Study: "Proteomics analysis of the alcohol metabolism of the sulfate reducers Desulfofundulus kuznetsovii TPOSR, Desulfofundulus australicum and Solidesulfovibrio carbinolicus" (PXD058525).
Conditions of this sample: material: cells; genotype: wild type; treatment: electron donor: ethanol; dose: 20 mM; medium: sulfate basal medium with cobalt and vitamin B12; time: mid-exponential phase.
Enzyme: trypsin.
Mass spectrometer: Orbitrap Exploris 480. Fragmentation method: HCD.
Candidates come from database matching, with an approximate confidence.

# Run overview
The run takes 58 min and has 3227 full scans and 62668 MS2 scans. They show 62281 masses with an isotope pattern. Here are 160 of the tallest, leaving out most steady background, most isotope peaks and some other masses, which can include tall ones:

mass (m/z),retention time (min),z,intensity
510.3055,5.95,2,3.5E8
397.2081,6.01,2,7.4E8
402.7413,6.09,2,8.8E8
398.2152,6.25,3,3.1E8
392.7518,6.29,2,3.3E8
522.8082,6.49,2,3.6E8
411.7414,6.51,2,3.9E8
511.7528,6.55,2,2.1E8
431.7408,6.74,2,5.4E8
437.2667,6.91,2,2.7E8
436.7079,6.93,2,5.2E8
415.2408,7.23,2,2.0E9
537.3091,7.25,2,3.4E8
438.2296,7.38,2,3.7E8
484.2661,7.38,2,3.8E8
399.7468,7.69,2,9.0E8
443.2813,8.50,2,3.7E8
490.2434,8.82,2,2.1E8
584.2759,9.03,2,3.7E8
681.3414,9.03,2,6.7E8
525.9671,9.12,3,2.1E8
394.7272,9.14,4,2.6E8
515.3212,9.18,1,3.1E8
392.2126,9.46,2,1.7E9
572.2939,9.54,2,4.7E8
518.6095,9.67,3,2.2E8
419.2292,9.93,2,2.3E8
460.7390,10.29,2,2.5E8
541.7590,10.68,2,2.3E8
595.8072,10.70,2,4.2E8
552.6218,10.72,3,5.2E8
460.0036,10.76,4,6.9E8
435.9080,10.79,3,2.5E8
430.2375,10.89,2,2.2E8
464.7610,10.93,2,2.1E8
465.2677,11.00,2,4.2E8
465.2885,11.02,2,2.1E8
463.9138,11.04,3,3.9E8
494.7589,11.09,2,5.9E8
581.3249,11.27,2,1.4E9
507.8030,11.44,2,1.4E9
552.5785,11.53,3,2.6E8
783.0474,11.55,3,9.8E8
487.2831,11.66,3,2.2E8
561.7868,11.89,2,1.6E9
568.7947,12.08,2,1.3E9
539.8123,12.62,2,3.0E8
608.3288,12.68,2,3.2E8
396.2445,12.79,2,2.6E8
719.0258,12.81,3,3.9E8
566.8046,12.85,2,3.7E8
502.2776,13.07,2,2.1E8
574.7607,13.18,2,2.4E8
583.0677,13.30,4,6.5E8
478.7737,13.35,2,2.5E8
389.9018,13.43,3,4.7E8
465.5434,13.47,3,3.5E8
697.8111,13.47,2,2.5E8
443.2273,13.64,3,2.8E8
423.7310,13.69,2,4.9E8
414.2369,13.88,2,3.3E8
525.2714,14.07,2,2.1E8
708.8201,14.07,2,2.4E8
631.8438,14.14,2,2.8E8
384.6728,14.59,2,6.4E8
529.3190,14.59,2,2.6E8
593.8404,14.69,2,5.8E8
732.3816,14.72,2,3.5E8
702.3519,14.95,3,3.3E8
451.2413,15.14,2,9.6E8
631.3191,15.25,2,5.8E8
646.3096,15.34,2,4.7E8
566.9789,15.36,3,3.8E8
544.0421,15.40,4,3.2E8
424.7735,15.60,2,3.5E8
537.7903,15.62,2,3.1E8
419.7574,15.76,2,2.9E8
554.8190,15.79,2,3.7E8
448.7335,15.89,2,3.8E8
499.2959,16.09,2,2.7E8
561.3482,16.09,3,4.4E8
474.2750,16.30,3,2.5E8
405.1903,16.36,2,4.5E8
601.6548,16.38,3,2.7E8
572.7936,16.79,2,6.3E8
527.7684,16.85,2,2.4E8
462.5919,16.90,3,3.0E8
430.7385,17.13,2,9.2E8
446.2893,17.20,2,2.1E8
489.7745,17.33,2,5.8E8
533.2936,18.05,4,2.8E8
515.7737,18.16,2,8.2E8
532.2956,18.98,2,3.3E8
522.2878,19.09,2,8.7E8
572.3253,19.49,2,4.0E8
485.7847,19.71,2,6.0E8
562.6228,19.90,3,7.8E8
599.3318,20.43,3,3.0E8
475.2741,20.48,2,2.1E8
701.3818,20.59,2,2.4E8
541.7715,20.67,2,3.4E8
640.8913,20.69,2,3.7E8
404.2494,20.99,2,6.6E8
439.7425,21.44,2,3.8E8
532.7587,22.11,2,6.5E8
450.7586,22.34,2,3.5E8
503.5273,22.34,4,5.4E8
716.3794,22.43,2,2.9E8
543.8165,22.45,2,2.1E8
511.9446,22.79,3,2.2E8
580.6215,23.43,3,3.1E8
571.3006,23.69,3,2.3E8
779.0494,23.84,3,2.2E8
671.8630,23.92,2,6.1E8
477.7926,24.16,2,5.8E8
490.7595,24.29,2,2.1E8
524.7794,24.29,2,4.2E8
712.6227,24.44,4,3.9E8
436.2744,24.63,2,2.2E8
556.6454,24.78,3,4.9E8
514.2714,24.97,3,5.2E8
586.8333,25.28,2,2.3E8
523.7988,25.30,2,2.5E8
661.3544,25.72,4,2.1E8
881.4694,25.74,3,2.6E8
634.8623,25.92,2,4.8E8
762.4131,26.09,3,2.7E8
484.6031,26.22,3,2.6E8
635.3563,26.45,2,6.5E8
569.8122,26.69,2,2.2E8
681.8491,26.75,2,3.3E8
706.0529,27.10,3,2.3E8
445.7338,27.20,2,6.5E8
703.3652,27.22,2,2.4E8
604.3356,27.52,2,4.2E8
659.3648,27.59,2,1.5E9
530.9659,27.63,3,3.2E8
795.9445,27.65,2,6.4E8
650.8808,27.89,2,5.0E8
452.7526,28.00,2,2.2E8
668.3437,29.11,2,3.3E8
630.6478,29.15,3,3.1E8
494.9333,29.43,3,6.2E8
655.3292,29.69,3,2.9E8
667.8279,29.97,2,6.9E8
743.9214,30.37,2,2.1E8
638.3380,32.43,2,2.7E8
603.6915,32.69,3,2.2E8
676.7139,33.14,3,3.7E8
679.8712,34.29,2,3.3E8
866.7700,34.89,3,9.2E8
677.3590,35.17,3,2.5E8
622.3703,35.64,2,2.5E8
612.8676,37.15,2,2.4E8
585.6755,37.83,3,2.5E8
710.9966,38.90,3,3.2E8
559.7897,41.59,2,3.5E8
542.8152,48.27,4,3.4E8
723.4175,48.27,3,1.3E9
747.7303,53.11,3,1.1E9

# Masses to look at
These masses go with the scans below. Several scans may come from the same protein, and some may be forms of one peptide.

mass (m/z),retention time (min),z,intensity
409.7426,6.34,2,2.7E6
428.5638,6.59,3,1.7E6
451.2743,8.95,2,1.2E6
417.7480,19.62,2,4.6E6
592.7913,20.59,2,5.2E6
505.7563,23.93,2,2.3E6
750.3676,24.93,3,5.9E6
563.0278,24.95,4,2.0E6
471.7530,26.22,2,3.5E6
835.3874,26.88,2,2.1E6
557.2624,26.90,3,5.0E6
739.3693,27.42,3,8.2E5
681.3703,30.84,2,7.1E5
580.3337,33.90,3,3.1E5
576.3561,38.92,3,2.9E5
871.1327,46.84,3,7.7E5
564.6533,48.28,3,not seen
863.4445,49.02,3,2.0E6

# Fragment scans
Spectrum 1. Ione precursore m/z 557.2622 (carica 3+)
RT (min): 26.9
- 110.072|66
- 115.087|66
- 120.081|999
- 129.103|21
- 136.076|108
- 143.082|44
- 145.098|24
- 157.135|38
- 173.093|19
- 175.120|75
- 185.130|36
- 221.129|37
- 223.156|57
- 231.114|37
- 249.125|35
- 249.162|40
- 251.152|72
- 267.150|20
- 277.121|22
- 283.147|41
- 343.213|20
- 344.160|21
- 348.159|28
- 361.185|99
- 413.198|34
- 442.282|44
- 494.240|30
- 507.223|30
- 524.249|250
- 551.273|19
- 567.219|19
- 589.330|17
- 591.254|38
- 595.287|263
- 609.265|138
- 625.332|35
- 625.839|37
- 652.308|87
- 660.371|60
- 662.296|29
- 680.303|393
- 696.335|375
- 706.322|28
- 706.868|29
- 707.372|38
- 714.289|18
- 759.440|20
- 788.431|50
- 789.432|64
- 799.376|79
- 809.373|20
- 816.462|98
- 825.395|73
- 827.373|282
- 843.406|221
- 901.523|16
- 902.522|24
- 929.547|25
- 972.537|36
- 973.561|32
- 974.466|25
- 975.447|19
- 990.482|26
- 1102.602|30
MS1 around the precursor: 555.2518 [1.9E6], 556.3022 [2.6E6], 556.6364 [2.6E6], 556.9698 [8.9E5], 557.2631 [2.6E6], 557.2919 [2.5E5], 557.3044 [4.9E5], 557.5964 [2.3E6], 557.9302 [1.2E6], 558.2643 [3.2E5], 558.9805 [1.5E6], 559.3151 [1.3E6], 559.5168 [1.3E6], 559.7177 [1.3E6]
Assigned peaks: {"y1": 175.120, "y3": 361.185, "y4": 524.249, "y5": 595.287, "y6": 696.335, "y7": 843.406, "y8": 990.482, "b2": 251.152, "b5": 494.240, "b6": 609.265, "b7": 680.303, "b8": 827.373, "y3-NH3": 344.160, "y4-NH3": 507.223, "y7-H2O": 825.395, "y7-H2O^2": 413.198, "b6-H2O": 591.254, "b7-H2O": 662.296, "a2": 223.156, "a7": 652.308, "a8": 799.376, "TA-CO internal": 145.098, "TA internal": 173.093, "FT-CO internal": 221.129, "FT-H2O internal": 231.114, "FT internal": 249.125, "imm H": 110.072, "imm F": 120.081, "imm Y": 136.076}
Peptide call: HLAGDDAFFTAYGER
Confidence: 99%
Not ruled out: nothing close
From: Formate dehydrogenase accessory protein FdhE (C3Y92_09230, A0A4P6HKE5, Solidesulfovibrio carbinolicus)
Probably mixed in: LAIGVGDTLVR (2+), giving b2 185.130, y6 660.371, y7 759.440, y8 816.462, y9 929.547

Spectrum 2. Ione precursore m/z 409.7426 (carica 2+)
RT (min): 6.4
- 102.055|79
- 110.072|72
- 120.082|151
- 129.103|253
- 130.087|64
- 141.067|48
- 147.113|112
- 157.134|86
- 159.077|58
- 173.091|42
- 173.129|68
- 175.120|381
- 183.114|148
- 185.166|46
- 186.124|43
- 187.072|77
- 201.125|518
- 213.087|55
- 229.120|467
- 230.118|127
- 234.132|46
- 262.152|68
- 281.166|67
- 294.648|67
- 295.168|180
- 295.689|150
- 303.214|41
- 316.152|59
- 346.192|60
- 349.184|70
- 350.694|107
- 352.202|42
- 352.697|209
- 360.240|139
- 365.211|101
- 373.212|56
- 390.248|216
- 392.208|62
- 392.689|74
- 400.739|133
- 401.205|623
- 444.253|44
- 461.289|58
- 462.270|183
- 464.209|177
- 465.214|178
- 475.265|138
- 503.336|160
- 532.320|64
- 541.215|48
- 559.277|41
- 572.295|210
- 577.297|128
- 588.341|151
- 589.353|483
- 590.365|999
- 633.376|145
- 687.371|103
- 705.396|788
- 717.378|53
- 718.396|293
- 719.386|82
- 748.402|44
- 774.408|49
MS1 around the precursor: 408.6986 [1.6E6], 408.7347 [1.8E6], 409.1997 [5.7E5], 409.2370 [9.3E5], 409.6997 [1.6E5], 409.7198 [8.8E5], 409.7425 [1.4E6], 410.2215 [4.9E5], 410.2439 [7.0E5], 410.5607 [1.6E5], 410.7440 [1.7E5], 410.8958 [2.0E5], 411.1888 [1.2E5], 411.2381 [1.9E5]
Assigned peaks: {"y1": 147.113, "y2": 303.214, "y3": 390.248, "y4": 503.336, "y5": 590.365, "y5^2": 295.689, "y6": 705.396, "b2": 229.120, "b3": 316.152, "y1-H2O": 129.103, "y1-NH3": 130.087, "y6-H2O": 687.371, "a2": 201.125, "precursor-H2O^2": 400.739}
Peptide call: LDSLSRK
Confidence: 95%
Not ruled out: nothing close
From: Formate dehydrogenase accessory protein FdhE (C3Y92_09230, A0A4P6HKE5, Solidesulfovibrio carbinolicus)

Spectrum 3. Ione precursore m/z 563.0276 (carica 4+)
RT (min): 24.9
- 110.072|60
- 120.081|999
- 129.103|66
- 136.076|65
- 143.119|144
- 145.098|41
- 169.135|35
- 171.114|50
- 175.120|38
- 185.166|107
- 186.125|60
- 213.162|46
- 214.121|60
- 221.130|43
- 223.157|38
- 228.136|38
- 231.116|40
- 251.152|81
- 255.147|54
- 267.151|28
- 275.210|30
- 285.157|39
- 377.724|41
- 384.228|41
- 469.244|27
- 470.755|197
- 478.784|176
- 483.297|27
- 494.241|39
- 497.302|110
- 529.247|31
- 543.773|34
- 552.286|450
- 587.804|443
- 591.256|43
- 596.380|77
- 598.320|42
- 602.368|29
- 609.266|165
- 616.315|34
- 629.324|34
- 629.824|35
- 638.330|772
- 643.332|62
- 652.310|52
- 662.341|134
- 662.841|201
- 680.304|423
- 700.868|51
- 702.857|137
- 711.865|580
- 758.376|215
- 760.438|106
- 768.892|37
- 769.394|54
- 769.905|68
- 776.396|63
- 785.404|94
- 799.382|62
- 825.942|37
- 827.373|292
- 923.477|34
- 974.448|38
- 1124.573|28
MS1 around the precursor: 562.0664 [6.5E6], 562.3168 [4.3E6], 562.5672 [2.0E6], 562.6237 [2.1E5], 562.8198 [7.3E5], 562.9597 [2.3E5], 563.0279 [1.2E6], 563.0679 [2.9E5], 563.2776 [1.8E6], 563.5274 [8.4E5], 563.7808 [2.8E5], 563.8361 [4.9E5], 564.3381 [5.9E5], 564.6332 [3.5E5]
Relative to scan 1, the neutral mass is about 579.32 Da heavier. Recurring here: that scan's b2, b5, b6, b7, b8 and y1.
Assigned peaks: {"y1": 175.120, "y7^2": 377.724, "y9^2": 470.755, "y10^2": 552.286, "y11^2": 587.804, "y12^2": 638.330, "y13^2": 711.865, "y14^2": 785.404, "b2": 251.152, "b5": 494.241, "b6": 609.266, "b7": 680.304, "b8": 827.373, "b9": 974.448, "y2-NH3": 255.147, "y9-NH3": 923.477, "y10-NH3^2": 543.773, "y12-H2O^2": 629.324, "y12-NH3^2": 629.824, "y13-H2O^2": 702.857, "y14-H2O^2": 776.396, "b6-H2O": 591.256, "b10-H2O^2": 529.247, "a2": 223.157, "a7": 652.310, "a8": 799.382, "imm H": 110.072, "imm F": 120.081, "imm Y": 136.076}
Peptide call: HLAGDDAFFTAYGERTPGAPR
Confidence: 99%
Not ruled out: nothing close
From: Formate dehydrogenase accessory protein FdhE (C3Y92_09230, A0A4P6HKE5, Solidesulfovibrio carbinolicus)

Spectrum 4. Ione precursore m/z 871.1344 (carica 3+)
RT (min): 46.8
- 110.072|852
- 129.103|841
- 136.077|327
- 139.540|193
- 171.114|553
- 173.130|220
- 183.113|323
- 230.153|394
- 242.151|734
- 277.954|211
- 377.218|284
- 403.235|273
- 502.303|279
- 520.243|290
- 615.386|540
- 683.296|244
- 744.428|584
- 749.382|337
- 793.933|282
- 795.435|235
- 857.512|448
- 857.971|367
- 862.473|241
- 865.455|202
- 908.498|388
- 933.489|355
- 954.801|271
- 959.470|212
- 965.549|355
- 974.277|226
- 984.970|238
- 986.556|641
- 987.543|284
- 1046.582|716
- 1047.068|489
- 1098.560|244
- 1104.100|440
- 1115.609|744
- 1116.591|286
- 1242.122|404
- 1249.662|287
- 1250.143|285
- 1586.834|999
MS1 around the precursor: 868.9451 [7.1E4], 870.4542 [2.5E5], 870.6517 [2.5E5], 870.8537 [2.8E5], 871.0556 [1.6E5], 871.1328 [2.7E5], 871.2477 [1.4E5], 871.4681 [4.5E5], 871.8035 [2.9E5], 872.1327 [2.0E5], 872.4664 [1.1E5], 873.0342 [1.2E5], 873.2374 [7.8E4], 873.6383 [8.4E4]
Assigned peaks: {"y3": 403.235, "y4": 502.303, "y5": 615.386, "y6": 744.428, "y7": 857.512, "y8": 986.556, "y9": 1115.609, "y13": 1586.834, "y13^2": 793.933, "y14^2": 857.971, "y15^2": 908.498, "y17^2": 1046.582, "y18^2": 1104.100, "y21^2": 1249.662, "b2": 171.114, "b3": 242.151, "b5": 520.243, "b6": 683.296, "y9-NH3": 1098.560, "precursor-NH3^3": 865.455, "TK internal": 230.153, "imm Y": 136.077}
Peptide call: LGAYDYITKPFNLEELELVVER
Confidence: 99%
Not ruled out: nothing close
From: Sigma-54-dependent Fis family transcriptional regulator (C3Y92_00805, A0A4P6HGH8, Solidesulfovibrio carbinolicus)

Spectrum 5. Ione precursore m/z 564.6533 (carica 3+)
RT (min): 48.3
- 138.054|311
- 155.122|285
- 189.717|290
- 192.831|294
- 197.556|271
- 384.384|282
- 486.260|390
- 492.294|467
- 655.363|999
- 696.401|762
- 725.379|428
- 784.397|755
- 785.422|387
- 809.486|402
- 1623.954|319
Assigned peaks: {"y4": 492.294, "y5": 655.363, "y6": 784.397, "b4": 486.260, "b6": 696.401, "b7": 809.486}
Peptide call: KEDIPLLVEYFLGR
Confidence: 90%
Not ruled out: nothing close
From: Sigma-54-dependent Fis family transcriptional regulator (C3Y92_00805, A0A4P6HGH8, Solidesulfovibrio carbinolicus)

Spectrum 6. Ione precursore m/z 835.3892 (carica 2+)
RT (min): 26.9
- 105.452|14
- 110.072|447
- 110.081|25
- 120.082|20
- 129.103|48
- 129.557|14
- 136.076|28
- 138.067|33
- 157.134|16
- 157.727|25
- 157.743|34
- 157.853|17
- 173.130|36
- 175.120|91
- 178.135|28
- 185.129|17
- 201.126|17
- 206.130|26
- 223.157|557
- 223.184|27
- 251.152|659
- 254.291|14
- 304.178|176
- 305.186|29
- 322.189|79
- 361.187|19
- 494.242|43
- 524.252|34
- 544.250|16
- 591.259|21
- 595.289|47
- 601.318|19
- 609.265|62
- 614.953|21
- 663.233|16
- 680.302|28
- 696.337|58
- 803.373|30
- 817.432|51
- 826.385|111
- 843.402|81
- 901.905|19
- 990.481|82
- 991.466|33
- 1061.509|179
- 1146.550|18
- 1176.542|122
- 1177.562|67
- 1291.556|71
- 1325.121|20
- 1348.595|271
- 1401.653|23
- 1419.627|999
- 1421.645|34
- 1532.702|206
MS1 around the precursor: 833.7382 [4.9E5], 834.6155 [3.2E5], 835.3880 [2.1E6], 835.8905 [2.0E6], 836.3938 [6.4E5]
The same neutral mass as scan 1, in a different charge state and at about the same time. Shared peaks include that scan's b7, y1, y3, y4, y5, y6, y7 and y8.
Assigned peaks: {"y1": 175.120, "y3": 361.187, "y4": 524.252, "y5": 595.289, "y6": 696.337, "y7": 843.402, "y8": 990.481, "y9": 1061.509, "y10": 1176.542, "y11": 1291.556, "y12": 1348.595, "y13": 1419.627, "y14": 1532.702, "b2": 251.152, "b3": 322.189, "b5": 494.242, "b6": 609.265, "b7": 680.302, "b11": 1146.550, "b3-H2O": 304.178, "b6-H2O": 591.259, "a2": 223.157, "precursor-H2O^2": 826.385, "LA-CO internal": 157.134, "LA internal": 185.129, "imm H": 110.072, "imm F": 120.082, "imm Y": 136.076}
Peptide call: HLAGDDAFFTAYGER
Confidence: 99%
Not ruled out: nothing close
From: Formate dehydrogenase accessory protein FdhE (C3Y92_09230, A0A4P6HKE5, Solidesulfovibrio carbinolicus)

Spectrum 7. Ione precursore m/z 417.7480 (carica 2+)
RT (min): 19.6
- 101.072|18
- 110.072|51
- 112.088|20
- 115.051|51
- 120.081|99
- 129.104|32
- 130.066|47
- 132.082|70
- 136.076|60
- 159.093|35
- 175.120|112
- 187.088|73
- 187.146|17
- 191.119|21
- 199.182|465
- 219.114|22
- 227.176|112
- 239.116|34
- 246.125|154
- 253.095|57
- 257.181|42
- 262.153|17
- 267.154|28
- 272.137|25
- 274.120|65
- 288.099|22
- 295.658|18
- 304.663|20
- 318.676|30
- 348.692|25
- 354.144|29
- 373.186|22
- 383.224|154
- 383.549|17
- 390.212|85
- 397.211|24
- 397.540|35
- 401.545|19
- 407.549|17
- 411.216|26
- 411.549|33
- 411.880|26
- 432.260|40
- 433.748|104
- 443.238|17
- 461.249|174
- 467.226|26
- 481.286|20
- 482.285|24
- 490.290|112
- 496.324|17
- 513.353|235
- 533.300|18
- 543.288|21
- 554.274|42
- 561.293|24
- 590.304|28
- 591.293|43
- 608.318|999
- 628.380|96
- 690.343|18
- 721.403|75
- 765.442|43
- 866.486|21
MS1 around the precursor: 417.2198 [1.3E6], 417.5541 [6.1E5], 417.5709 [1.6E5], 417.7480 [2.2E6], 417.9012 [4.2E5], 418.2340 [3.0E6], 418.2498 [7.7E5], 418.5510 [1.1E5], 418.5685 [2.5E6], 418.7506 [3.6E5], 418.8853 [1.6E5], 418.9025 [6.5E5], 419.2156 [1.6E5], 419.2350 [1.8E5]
Assigned peaks: {"y1": 175.120, "y3": 390.212, "y4": 461.249, "y5": 608.318, "y5^2": 304.663, "y6": 721.403, "b2": 227.176, "y2-NH3": 272.137, "y3-NH3": 373.186, "y4-H2O": 443.238, "y5-H2O": 590.304, "y5-NH3": 591.293, "y5-H2O^2": 295.658, "a2": 199.182, "FA-CO internal": 191.119, "FA internal": 219.114, "imm R-NH3": 112.088, "imm F": 120.081}
Peptide call: LIFATNR
Confidence: 98%
Not ruled out: nothing close
From: Sigma-54-dependent Fis family transcriptional regulator (C3Y92_00805, A0A4P6HGH8, Solidesulfovibrio carbinolicus)
Probably mixed in: SWLTHDPLKR (3+), giving b2 274.120, y4 513.353, y5 628.380, y6 765.442, y7 866.486

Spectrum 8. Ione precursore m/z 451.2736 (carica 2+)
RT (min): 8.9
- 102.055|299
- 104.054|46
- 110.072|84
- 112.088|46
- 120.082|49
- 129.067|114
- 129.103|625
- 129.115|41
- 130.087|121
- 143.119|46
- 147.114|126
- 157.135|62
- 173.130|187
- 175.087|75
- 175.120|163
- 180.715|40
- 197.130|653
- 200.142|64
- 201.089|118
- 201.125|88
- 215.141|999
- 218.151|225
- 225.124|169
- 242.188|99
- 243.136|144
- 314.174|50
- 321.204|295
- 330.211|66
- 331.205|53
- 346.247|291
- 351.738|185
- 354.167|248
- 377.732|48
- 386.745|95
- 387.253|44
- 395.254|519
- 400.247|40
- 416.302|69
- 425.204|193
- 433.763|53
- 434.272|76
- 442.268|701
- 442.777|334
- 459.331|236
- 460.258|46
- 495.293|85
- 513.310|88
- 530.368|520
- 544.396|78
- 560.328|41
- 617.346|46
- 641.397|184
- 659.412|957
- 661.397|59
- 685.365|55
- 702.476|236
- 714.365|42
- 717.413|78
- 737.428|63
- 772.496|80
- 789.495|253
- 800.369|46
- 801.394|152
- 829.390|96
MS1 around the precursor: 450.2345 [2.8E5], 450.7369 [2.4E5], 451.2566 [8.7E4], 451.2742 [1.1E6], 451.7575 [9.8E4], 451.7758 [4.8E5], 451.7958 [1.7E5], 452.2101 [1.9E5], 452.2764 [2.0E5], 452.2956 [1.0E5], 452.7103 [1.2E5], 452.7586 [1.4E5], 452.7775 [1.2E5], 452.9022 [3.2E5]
Assigned peaks: {"y1": 147.114, "y2": 218.151, "y3": 346.247, "y4": 459.331, "y5": 530.368, "y6": 659.412, "y6^2": 330.211, "y7": 772.496, "b2": 243.136, "y1-H2O": 129.103, "y1-NH3": 130.087, "y2-H2O": 200.142, "y2-NH3": 201.125, "y6-H2O": 641.397, "y6-H2O^2": 321.204, "b2-H2O": 225.124, "b3-H2O": 354.167, "b4-H2O": 425.204, "b7-H2O": 737.428, "a1": 102.055, "a2": 215.141, "precursor-H2O^2": 442.268, "EA internal": 201.089, "LK internal": 242.188, "IEA internal": 314.174}
Peptide call: EIEALKAK
Confidence: 99%
Not ruled out: nothing close
From: Uncharacterized protein (C3Y92_13070, A0A4P6HMZ6, Solidesulfovibrio carbinolicus)

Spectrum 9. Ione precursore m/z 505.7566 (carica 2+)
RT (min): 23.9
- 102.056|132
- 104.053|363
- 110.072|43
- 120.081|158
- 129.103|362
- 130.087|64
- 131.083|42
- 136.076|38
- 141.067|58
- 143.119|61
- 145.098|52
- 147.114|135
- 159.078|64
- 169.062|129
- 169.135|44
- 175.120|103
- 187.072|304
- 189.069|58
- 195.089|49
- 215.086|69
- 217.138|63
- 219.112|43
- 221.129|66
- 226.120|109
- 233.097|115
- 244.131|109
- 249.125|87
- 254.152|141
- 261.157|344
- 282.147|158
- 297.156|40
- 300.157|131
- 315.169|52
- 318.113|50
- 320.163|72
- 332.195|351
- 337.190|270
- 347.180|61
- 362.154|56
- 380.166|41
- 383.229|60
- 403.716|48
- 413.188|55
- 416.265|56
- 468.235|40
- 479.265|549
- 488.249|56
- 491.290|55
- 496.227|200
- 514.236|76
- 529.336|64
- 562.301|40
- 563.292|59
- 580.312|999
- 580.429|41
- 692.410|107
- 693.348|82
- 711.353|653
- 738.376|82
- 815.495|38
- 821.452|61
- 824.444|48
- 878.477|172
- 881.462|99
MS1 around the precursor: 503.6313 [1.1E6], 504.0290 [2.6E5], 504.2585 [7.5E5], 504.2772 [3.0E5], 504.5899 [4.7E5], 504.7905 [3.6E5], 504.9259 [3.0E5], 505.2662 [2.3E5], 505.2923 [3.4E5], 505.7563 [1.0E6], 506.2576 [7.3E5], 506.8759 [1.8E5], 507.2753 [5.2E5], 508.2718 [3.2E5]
Assigned peaks: {"y1": 147.114, "y2": 261.157, "y3": 332.195, "y4": 479.265, "y5": 580.312, "y6": 711.353, "y7": 824.444, "y8": 881.462, "b2": 187.072, "b3": 300.157, "y1-H2O": 129.103, "y1-NH3": 130.087, "y2-NH3": 244.131, "y3-NH3": 315.169, "y5-H2O": 562.301, "y5-NH3": 563.292, "y6-H2O": 693.348, "y6-H2O^2": 347.180, "y7-H2O^2": 403.716, "b2-H2O": 169.062, "b3-H2O": 282.147, "b4-H2O": 413.188, "b5-H2O": 514.236, "a1": 102.056, "a2": 159.078, "MT-H2O internal": 215.086, "FA internal": 219.112, "TF-CO internal": 221.129, "MT internal": 233.097, "TF internal": 249.125, "TFA internal": 320.163, "MTF-H2O internal": 362.154, "MTF internal": 380.166, "imm M": 104.053, "imm F": 120.081}
Peptide call: EGLMTFANK
Confidence: 99%
Not ruled out: nothing close
From: Sigma-54-dependent Fis family transcriptional regulator (C3Y92_00805, A0A4P6HGH8, Solidesulfovibrio carbinolicus)

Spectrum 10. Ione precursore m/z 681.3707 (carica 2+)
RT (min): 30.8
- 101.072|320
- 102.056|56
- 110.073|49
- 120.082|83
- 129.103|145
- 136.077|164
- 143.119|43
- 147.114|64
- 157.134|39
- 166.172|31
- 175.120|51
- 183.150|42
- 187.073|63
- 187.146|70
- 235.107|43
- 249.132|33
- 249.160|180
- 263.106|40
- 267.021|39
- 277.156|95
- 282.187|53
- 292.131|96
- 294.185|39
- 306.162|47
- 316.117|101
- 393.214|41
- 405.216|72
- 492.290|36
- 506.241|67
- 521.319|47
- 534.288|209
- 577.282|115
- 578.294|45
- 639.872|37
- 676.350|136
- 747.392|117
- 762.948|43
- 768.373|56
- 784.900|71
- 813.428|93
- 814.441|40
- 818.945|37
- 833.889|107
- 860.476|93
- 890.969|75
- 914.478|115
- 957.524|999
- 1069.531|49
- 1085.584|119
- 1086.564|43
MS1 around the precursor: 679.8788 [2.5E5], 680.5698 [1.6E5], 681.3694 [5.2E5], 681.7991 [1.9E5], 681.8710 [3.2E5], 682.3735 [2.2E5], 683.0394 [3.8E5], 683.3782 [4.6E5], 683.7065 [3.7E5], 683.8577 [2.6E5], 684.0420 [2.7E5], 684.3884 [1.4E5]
Assigned peaks: {"y1": 175.120, "y2": 306.162, "y4": 506.241, "y5": 577.282, "y6": 676.350, "y7": 747.392, "y8": 860.476, "y9": 957.524, "y10": 1085.584, "b2": 277.156, "b3": 405.216, "y10-H2O^2": 534.288, "a2": 249.160, "YQ internal": 292.131, "imm Q": 101.072, "imm E": 102.056, "imm Y": 136.077}
Peptide call: LYQPLAVAAEMR
Confidence: 99%
Not ruled out: nothing close
From: Ubiquinone biosynthesis protein UbiB (C3Y92_04440, A0A4P6HKV1, Solidesulfovibrio carbinolicus)

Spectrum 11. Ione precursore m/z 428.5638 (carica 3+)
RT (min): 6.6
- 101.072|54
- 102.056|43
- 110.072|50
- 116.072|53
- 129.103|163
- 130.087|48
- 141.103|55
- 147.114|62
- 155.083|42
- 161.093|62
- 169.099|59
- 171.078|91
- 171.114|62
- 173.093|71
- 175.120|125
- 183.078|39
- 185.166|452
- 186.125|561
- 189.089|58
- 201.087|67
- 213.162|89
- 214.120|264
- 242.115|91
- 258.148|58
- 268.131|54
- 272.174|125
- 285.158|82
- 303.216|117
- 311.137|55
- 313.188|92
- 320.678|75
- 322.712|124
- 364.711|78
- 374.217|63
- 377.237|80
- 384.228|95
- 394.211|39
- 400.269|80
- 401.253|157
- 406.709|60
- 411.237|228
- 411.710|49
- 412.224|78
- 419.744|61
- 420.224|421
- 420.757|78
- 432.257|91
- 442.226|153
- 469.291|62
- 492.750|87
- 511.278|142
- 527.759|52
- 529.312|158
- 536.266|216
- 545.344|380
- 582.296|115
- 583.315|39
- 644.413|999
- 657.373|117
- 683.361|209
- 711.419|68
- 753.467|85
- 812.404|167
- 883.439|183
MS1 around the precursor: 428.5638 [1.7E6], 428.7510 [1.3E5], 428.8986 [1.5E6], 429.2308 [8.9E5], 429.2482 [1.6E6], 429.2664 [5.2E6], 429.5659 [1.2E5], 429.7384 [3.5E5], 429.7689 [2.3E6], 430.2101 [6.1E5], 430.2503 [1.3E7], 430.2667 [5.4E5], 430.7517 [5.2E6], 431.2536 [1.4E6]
Assigned peaks: {"y1": 175.120, "y3": 374.217, "y4": 511.278, "y6": 683.361, "y7": 812.404, "y7^2": 406.709, "y8": 883.439, "y8^2": 442.226, "y9^2": 492.750, "y10^2": 536.266, "b2": 213.162, "b6-H2O": 583.315, "a2": 185.166, "imm Q": 101.072, "imm E": 102.056, "imm H": 110.072}
Peptide call: LVSTAETAHQAR
Confidence: 99%
Not ruled out: nothing close
From: Sigma-54-dependent Fis family transcriptional regulator (C3Y92_00805, A0A4P6HGH8, Solidesulfovibrio carbinolicus)

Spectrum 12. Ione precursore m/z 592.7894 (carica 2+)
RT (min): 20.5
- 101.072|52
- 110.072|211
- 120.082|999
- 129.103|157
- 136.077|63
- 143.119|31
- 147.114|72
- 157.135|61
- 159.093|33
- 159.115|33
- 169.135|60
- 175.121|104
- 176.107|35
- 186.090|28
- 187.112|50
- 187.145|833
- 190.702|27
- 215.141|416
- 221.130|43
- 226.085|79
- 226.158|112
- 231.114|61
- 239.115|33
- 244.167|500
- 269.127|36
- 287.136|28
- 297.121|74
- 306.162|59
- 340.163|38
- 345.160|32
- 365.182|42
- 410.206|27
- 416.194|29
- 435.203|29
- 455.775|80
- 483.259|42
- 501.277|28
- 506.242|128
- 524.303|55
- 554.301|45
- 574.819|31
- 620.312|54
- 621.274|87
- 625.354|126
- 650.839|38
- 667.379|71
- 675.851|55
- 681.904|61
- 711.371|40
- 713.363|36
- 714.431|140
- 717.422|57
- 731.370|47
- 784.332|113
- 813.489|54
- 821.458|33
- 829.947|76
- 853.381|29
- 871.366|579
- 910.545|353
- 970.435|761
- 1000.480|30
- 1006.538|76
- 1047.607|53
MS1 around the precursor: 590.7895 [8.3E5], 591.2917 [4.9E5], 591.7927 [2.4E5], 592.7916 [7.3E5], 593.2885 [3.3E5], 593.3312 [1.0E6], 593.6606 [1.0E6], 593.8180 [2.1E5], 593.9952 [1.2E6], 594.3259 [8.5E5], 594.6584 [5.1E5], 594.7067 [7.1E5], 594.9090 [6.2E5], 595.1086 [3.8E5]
Assigned peaks: {"y1": 175.121, "y2": 306.162, "y3": 435.203, "y4": 506.242, "y5": 621.274, "y6": 784.332, "y7": 871.366, "y8": 970.435, "b2": 215.141, "a2": 187.145, "imm Y": 136.077}
Peptide call: TIVSYDAEMR
Confidence: 99%
Not ruled out: nothing close
From: Uncharacterized protein (C3Y92_13070, A0A4P6HMZ6, Solidesulfovibrio carbinolicus)

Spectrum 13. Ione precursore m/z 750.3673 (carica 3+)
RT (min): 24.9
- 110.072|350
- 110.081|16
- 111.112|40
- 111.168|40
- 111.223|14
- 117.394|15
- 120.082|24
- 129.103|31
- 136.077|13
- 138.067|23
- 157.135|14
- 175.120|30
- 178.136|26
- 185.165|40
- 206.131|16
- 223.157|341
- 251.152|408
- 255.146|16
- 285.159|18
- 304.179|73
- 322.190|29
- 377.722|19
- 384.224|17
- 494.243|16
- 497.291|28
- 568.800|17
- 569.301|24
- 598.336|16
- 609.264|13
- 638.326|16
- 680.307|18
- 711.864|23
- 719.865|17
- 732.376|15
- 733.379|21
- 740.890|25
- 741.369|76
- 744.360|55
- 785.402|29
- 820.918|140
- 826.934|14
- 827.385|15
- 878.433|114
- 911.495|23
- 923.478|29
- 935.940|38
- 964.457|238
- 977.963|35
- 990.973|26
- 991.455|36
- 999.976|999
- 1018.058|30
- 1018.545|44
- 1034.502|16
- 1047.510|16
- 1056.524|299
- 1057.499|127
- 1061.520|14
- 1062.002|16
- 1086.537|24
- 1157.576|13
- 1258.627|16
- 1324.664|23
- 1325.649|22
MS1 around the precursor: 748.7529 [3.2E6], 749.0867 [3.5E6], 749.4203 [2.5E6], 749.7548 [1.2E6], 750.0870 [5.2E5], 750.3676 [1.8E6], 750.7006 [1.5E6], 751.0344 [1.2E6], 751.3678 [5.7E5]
The same neutral mass as scan 3, in a different charge state and at about the same time. Recurring here: that scan's b6, b7, b8, y1, y7^2, y12^2, y13^2 and y14^2.
Assigned peaks: {"y1": 175.120, "y5": 497.291, "y6": 598.336, "y7^2": 377.722, "y12^2": 638.326, "y13^2": 711.864, "y14^2": 785.402, "y15^2": 820.918, "y16^2": 878.433, "y17^2": 935.940, "y18^2": 964.457, "y19^2": 999.976, "y20^2": 1056.524, "b2": 251.152, "b3": 322.190, "b5": 494.243, "b6": 609.264, "b7": 680.307, "b8": 827.385, "y2-NH3": 255.146, "y9-NH3": 923.478, "y10-NH3": 1086.537, "y11-NH3": 1157.576, "y12-NH3": 1258.627, "y19-H2O^2": 990.973, "y19-NH3^2": 991.455, "y20-H2O^2": 1047.510, "b3-H2O": 304.179, "a2": 223.157, "precursor-H2O^3": 744.360, "imm H": 110.072, "imm F": 120.082, "imm Y": 136.077}
Peptide call: HLAGDDAFFTAYGERTPGAPR
Confidence: 99%
Not ruled out: nothing close
From: Formate dehydrogenase accessory protein FdhE (C3Y92_09230, A0A4P6HKE5, Solidesulfovibrio carbinolicus)

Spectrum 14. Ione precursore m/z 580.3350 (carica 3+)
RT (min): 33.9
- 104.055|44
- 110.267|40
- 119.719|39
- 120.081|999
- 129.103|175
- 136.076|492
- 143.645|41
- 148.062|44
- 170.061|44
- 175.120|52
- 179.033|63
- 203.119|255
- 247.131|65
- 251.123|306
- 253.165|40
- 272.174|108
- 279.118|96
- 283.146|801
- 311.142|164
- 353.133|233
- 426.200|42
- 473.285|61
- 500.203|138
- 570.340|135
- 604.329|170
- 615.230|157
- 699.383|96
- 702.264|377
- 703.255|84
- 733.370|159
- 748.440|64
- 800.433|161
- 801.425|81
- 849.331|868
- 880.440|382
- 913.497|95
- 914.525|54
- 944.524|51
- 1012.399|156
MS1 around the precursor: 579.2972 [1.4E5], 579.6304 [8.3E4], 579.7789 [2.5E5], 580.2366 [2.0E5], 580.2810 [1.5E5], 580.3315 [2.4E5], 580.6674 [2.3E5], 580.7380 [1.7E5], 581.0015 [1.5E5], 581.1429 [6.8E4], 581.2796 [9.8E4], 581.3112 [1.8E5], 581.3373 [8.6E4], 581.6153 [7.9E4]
Assigned peaks: {"y1": 175.120, "y2": 272.174, "y5": 570.340, "y6": 699.383, "y7": 800.433, "a2": 129.103}
Peptide call: GVILSEAGVITENALPR
Confidence: 85%
Not ruled out: other (15%)
From: Sigma-54-dependent Fis family transcriptional regulator (C3Y92_00805, A0A4P6HGH8, Solidesulfovibrio carbinolicus)
Probably mixed in: FMFEMANIR (2+), giving b2 279.118, y4 473.285, y5 604.329, y6 733.370, y7 880.440

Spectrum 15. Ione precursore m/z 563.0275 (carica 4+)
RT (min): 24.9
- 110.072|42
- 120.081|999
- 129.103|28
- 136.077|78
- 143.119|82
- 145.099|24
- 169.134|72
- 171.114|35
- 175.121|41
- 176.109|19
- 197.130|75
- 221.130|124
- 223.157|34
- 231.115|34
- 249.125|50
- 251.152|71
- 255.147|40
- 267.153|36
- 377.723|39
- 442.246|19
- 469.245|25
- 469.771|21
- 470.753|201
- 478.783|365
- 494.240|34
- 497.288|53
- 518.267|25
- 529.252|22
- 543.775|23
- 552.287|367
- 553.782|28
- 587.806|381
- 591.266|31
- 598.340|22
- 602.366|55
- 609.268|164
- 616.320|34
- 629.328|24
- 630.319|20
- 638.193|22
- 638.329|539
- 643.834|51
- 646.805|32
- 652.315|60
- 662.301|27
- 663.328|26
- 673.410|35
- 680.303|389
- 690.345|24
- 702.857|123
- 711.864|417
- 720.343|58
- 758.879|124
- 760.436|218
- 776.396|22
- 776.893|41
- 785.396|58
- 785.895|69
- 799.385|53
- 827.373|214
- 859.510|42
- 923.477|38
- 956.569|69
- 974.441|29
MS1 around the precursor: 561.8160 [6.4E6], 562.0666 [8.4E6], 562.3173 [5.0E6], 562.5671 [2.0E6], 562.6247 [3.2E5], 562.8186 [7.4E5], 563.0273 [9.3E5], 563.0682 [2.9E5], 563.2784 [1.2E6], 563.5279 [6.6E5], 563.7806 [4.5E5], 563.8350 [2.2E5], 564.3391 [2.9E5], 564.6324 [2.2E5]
The same precursor as scan 3 and at about the same time. Recurring here: that scan's y1, y7^2, y9^2, y10^2, y11^2, y12^2, y13^2 and y14^2.
Assigned peaks: {"y1": 175.121, "y5": 497.288, "y6": 598.340, "y7^2": 377.723, "y8^2": 442.246, "y9^2": 470.753, "y10^2": 552.287, "y11^2": 587.806, "y12^2": 638.329, "y13^2": 711.864, "y14^2": 785.396, "b2": 251.152, "b5": 494.240, "b6": 609.268, "b7": 680.303, "b8": 827.373, "b9": 974.441, "y2-NH3": 255.147, "y9-NH3": 923.477, "y10-NH3^2": 543.775, "y12-H2O^2": 629.328, "y13-H2O^2": 702.857, "y14-H2O^2": 776.396, "y14-NH3^2": 776.893, "a2": 223.157, "FT-CO internal": 221.130, "FT-H2O internal": 231.115, "FT internal": 249.125, "imm H": 110.072, "imm F": 120.081, "imm Y": 136.077, "y14^2 13C": 785.895}
Peptide call: HLAGDDAFFTAYGERTPGAPR
Confidence: 99%
Not ruled out: nothing close
From: Formate dehydrogenase accessory protein FdhE (C3Y92_09230, A0A4P6HKE5, Solidesulfovibrio carbinolicus)

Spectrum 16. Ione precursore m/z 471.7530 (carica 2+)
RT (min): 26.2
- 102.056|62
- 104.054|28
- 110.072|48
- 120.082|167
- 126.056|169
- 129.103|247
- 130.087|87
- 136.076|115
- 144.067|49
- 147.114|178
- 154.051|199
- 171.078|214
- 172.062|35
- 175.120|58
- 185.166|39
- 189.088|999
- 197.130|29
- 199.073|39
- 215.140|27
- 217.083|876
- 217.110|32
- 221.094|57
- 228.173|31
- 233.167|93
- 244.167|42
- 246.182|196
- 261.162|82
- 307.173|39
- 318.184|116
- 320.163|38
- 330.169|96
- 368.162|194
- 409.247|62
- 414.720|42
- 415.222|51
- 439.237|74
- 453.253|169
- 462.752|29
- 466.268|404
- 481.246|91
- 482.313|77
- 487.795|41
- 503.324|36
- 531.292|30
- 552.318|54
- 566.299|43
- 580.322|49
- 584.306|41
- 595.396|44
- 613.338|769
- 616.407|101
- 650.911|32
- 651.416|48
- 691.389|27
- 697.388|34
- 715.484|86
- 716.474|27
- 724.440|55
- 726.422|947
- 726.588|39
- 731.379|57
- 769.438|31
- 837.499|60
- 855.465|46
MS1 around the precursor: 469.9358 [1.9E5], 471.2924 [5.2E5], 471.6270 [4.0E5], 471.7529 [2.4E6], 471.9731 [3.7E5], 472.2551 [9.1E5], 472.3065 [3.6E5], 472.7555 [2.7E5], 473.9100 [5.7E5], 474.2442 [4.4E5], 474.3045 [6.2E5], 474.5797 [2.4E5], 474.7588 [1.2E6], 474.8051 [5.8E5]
Assigned peaks: {"y1": 147.114, "y2": 246.182, "y3": 409.247, "y4": 466.268, "y5": 613.338, "y5^2": 307.173, "y6": 726.422, "y7": 855.465, "b2": 217.083, "b3": 330.169, "y1-H2O": 129.103, "y1-NH3": 130.087, "y2-H2O": 228.173, "b2-H2O": 199.073, "a2": 189.088, "precursor-H2O^2": 462.752, "GY internal": 221.094, "LF-CO internal": 233.167, "LF internal": 261.162, "LFG internal": 318.184, "GYV internal": 320.163, "FGY internal": 368.162, "LFGY internal": 481.246, "imm E": 102.056, "imm F": 120.082, "imm Y": 136.076}
Peptide call: SELFGYVK
Confidence: 99%
Not ruled out: nothing close
From: Sigma-54-dependent Fis family transcriptional regulator (C3Y92_00805, A0A4P6HGH8, Solidesulfovibrio carbinolicus)

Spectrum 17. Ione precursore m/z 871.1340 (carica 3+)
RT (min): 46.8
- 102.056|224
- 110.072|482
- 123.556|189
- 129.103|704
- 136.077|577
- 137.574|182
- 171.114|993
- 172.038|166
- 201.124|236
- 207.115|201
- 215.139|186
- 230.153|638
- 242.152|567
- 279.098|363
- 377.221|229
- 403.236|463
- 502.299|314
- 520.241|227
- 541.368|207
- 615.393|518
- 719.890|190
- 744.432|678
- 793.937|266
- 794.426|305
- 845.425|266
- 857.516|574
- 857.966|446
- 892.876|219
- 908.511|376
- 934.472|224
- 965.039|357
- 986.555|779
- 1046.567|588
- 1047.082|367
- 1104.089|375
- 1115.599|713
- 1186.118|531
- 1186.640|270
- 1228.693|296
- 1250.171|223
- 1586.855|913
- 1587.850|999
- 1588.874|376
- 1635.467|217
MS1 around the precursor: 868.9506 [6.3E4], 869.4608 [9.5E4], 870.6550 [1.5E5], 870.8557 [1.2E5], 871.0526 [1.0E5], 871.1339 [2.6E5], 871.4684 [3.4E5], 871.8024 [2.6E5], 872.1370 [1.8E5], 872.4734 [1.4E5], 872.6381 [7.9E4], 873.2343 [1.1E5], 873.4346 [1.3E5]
Same precursor as scan 4 and at about the same time. The peaks in common include that scan's y8, y9, y13, y13^2, y14^2, y15^2, y17^2 and y18^2.
Assigned peaks: {"y3": 403.236, "y4": 502.299, "y5": 615.393, "y6": 744.432, "y7": 857.516, "y8": 986.555, "y9": 1115.599, "y10": 1228.693, "y13": 1586.855, "y13^2": 793.937, "y14^2": 857.966, "y15^2": 908.511, "y16^2": 965.039, "y17^2": 1046.567, "y18^2": 1104.089, "b2": 171.114, "b3": 242.152, "b5": 520.241, "b16^2": 934.472, "IT internal": 215.139, "TK internal": 230.153, "YD internal": 279.098, "imm E": 102.056, "imm Y": 136.077, "y13 13C": 1587.850}
Peptide call: LGAYDYITKPFNLEELELVVER
Confidence: 99%
Not ruled out: nothing close
From: Sigma-54-dependent Fis family transcriptional regulator (C3Y92_00805, A0A4P6HGH8, Solidesulfovibrio carbinolicus)

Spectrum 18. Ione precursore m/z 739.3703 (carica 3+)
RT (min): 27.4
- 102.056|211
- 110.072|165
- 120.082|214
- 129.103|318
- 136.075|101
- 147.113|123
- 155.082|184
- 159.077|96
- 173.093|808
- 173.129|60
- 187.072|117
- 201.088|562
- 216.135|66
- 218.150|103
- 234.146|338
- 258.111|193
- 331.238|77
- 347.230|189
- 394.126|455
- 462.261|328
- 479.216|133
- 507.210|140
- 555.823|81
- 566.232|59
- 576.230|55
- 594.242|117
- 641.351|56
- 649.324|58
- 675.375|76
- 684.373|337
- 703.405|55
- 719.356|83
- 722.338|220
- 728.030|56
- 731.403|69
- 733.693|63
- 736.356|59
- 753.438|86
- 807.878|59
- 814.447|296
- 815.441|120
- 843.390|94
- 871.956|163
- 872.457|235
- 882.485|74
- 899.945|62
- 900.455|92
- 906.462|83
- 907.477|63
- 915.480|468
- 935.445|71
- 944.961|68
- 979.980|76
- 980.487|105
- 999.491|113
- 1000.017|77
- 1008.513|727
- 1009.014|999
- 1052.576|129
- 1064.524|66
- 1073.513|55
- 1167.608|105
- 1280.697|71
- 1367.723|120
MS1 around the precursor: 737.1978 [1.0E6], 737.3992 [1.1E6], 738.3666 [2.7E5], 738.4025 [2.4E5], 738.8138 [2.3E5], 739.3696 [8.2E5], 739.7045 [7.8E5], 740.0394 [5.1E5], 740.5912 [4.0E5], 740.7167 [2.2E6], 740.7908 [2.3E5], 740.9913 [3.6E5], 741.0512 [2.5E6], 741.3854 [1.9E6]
Assigned peaks: {"y1": 147.113, "y2": 218.150, "y3": 331.238, "y6": 753.438, "y7": 882.485, "y9": 1052.576, "y10": 1167.608, "y11": 1280.697, "y12": 1367.723, "y12^2": 684.373, "y14^2": 814.447, "y15^2": 871.956, "y16^2": 915.480, "y17^2": 979.980, "y18^2": 1008.513, "b2": 201.088, "b3": 258.111, "y1-H2O": 129.103, "y12-H2O^2": 675.375, "y16-H2O^2": 906.462, "y18-H2O^2": 999.491, "y19-NH3^2": 1064.524, "a2": 173.093, "precursor-NH3^3": 733.693, "EG-CO internal": 159.077, "EG internal": 187.072, "imm E": 102.056, "imm H": 110.072, "imm F": 120.082, "y15^2 13C": 872.457, "y17^2 13C": 980.487, "y18^2 13C": 1009.014}
Peptide call: AEGESDFLSLDAVEREHIAK
Confidence: 99%
Not ruled out: nothing close
From: Sigma-54-dependent Fis family transcriptional regulator (C3Y92_00805, A0A4P6HGH8, Solidesulfovibrio carbinolicus)

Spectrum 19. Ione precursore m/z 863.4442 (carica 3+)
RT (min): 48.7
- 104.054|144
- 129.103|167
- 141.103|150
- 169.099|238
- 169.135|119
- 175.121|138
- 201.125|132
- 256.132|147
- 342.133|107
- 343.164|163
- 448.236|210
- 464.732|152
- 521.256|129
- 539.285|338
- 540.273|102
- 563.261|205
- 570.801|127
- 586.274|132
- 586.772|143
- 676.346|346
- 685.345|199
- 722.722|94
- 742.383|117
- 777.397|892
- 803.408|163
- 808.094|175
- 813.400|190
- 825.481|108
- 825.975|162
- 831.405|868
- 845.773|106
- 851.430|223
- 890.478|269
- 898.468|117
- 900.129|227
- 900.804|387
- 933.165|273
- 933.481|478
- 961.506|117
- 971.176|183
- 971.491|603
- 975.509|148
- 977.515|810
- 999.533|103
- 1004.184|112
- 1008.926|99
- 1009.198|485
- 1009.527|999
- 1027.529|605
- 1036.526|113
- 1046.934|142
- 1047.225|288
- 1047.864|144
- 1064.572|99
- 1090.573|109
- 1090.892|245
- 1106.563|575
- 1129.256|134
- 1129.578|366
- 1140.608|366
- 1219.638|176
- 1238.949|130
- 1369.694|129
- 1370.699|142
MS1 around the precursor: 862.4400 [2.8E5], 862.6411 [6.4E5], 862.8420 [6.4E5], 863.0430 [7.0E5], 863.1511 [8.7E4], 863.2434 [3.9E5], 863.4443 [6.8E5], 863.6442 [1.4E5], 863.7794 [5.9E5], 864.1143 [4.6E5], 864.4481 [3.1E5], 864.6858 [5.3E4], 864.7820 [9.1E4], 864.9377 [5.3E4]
Assigned peaks: {"y1": 175.121, "y4": 448.236, "y5": 563.261, "y6": 676.346, "y7": 777.397, "y8": 890.478, "y9": 977.515, "y10": 1106.563, "y11": 1219.638, "b7": 831.405, "b8^2": 464.732, "b9": 1027.529, "b10": 1140.608, "b10^2": 570.801, "b12": 1369.694, "b12^2": 685.345, "y20-NH3^2": 1090.573, "b7-H2O": 813.400, "b9-H2O": 1009.527, "a7": 803.408, "a9": 999.533, "SL internal": 201.125, "LND internal": 343.164, "PVLND internal": 539.285, "imm M": 104.054, "b12 13C": 1370.699}
Peptide call: EFDRPSVPVLNDLESLTLDMAAR
Confidence: 99%
Not ruled out: nothing close
From: Formate dehydrogenase accessory protein FdhE (C3Y92_09230, A0A4P6HKE5, Solidesulfovibrio carbinolicus)

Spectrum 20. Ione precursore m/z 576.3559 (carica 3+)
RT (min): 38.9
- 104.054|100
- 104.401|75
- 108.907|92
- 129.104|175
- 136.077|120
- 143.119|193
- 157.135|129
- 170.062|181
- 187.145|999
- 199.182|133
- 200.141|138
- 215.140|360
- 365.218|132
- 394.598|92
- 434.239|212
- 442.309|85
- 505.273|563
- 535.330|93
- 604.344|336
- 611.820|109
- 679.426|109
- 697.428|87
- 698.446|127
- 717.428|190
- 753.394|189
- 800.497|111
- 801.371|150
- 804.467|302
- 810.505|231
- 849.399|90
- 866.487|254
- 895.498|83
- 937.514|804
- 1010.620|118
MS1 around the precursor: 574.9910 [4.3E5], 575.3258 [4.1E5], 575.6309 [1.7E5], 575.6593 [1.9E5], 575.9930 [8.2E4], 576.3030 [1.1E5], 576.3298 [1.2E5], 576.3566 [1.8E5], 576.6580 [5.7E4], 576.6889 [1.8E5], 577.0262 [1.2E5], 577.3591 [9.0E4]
Assigned peaks: {"y4": 434.239, "y5": 505.273, "y6": 604.344, "y7": 717.428, "y8": 804.467, "b4": 442.309, "b7": 697.428, "b8": 810.505, "b10": 1010.620, "b7-H2O": 679.426}
Peptide call: KTVLPASLLSLVAATSR
Confidence: 99%
Not ruled out: nothing close
From: Formate dehydrogenase accessory protein FdhE (C3Y92_09230, A0A4P6HKE5, Solidesulfovibrio carbinolicus)

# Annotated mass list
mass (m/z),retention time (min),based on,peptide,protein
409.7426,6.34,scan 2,LDSLSRK,Formate dehydrogenase accessory protein FdhE (A0A4P6HKE5)
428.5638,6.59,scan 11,LVSTAETAHQAR,Sigma-54-dependent Fis family transcriptional regulator (A0A4P6HGH8)
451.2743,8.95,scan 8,EIEALKAK,Uncharacterized protein (A0A4P6HMZ6)
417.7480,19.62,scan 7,LIFATNR,Sigma-54-dependent Fis family transcriptional regulator (A0A4P6HGH8)
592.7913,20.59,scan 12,TIVSYDAEMR,Uncharacterized protein (A0A4P6HMZ6)
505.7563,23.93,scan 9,EGLMTFANK,Sigma-54-dependent Fis family transcriptional regulator (A0A4P6HGH8)
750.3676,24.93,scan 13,HLAGDDAFFTAYGERTPGAPR,Formate dehydrogenase accessory protein FdhE (A0A4P6HKE5)
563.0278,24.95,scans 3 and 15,HLAGDDAFFTAYGERTPGAPR,Formate dehydrogenase accessory protein FdhE (A0A4P6HKE5)
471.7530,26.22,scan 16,SELFGYVK,Sigma-54-dependent Fis family transcriptional regulator (A0A4P6HGH8)
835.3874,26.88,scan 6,HLAGDDAFFTAYGER,Formate dehydrogenase accessory protein FdhE (A0A4P6HKE5)
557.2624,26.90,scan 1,HLAGDDAFFTAYGER,Formate dehydrogenase accessory protein FdhE (A0A4P6HKE5)
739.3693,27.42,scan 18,AEGESDFLSLDAVEREHIAK,Sigma-54-dependent Fis family transcriptional regulator (A0A4P6HGH8)
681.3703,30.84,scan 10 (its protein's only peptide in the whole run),LYQPLAVAAEMR,Ubiquinone biosynthesis protein UbiB (A0A4P6HKV1) (rests on one peptide)
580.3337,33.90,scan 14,GVILSEAGVITENALPR,Sigma-54-dependent Fis family transcriptional regulator (A0A4P6HGH8)
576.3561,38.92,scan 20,KTVLPASLLSLVAATSR,Formate dehydrogenase accessory protein FdhE (A0A4P6HKE5)
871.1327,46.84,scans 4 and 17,LGAYDYITKPFNLEELELVVER,Sigma-54-dependent Fis family transcriptional regulator (A0A4P6HGH8)
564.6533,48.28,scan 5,KEDIPLLVEYFLGR,Sigma-54-dependent Fis family transcriptional regulator (A0A4P6HGH8)
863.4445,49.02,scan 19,EFDRPSVPVLNDLESLTLDMAAR,Formate dehydrogenase accessory protein FdhE (A0A4P6HKE5)

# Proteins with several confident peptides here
- Scans 1, 2, 3, 6, 13, 15, 19 and 20: 5 peptides of Formate dehydrogenase accessory protein FdhE (C3Y92_09230, A0A4P6HKE5, Solidesulfovibrio carbinolicus). These scans cover residues 16-38, 124-144 and 258-280 of its 294 residues.
- Scans 4, 5, 7, 9, 11, 14, 16, 17 and 18: 8 peptides of Sigma-54-dependent Fis family transcriptional regulator (C3Y92_00805, A0A4P6HGH8, Solidesulfovibrio carbinolicus). These scans cover residues 30-41, 97-118, 211-218, 229-237, 280-286, 319-332, 368-384 and 390-409 of its 442 residues.
- Scans 8 and 12: 2 peptides of Uncharacterized protein (C3Y92_13070, A0A4P6HMZ6, Solidesulfovibrio carbinolicus). These scans cover residues 66-75 and 101-108 of its 125 residues.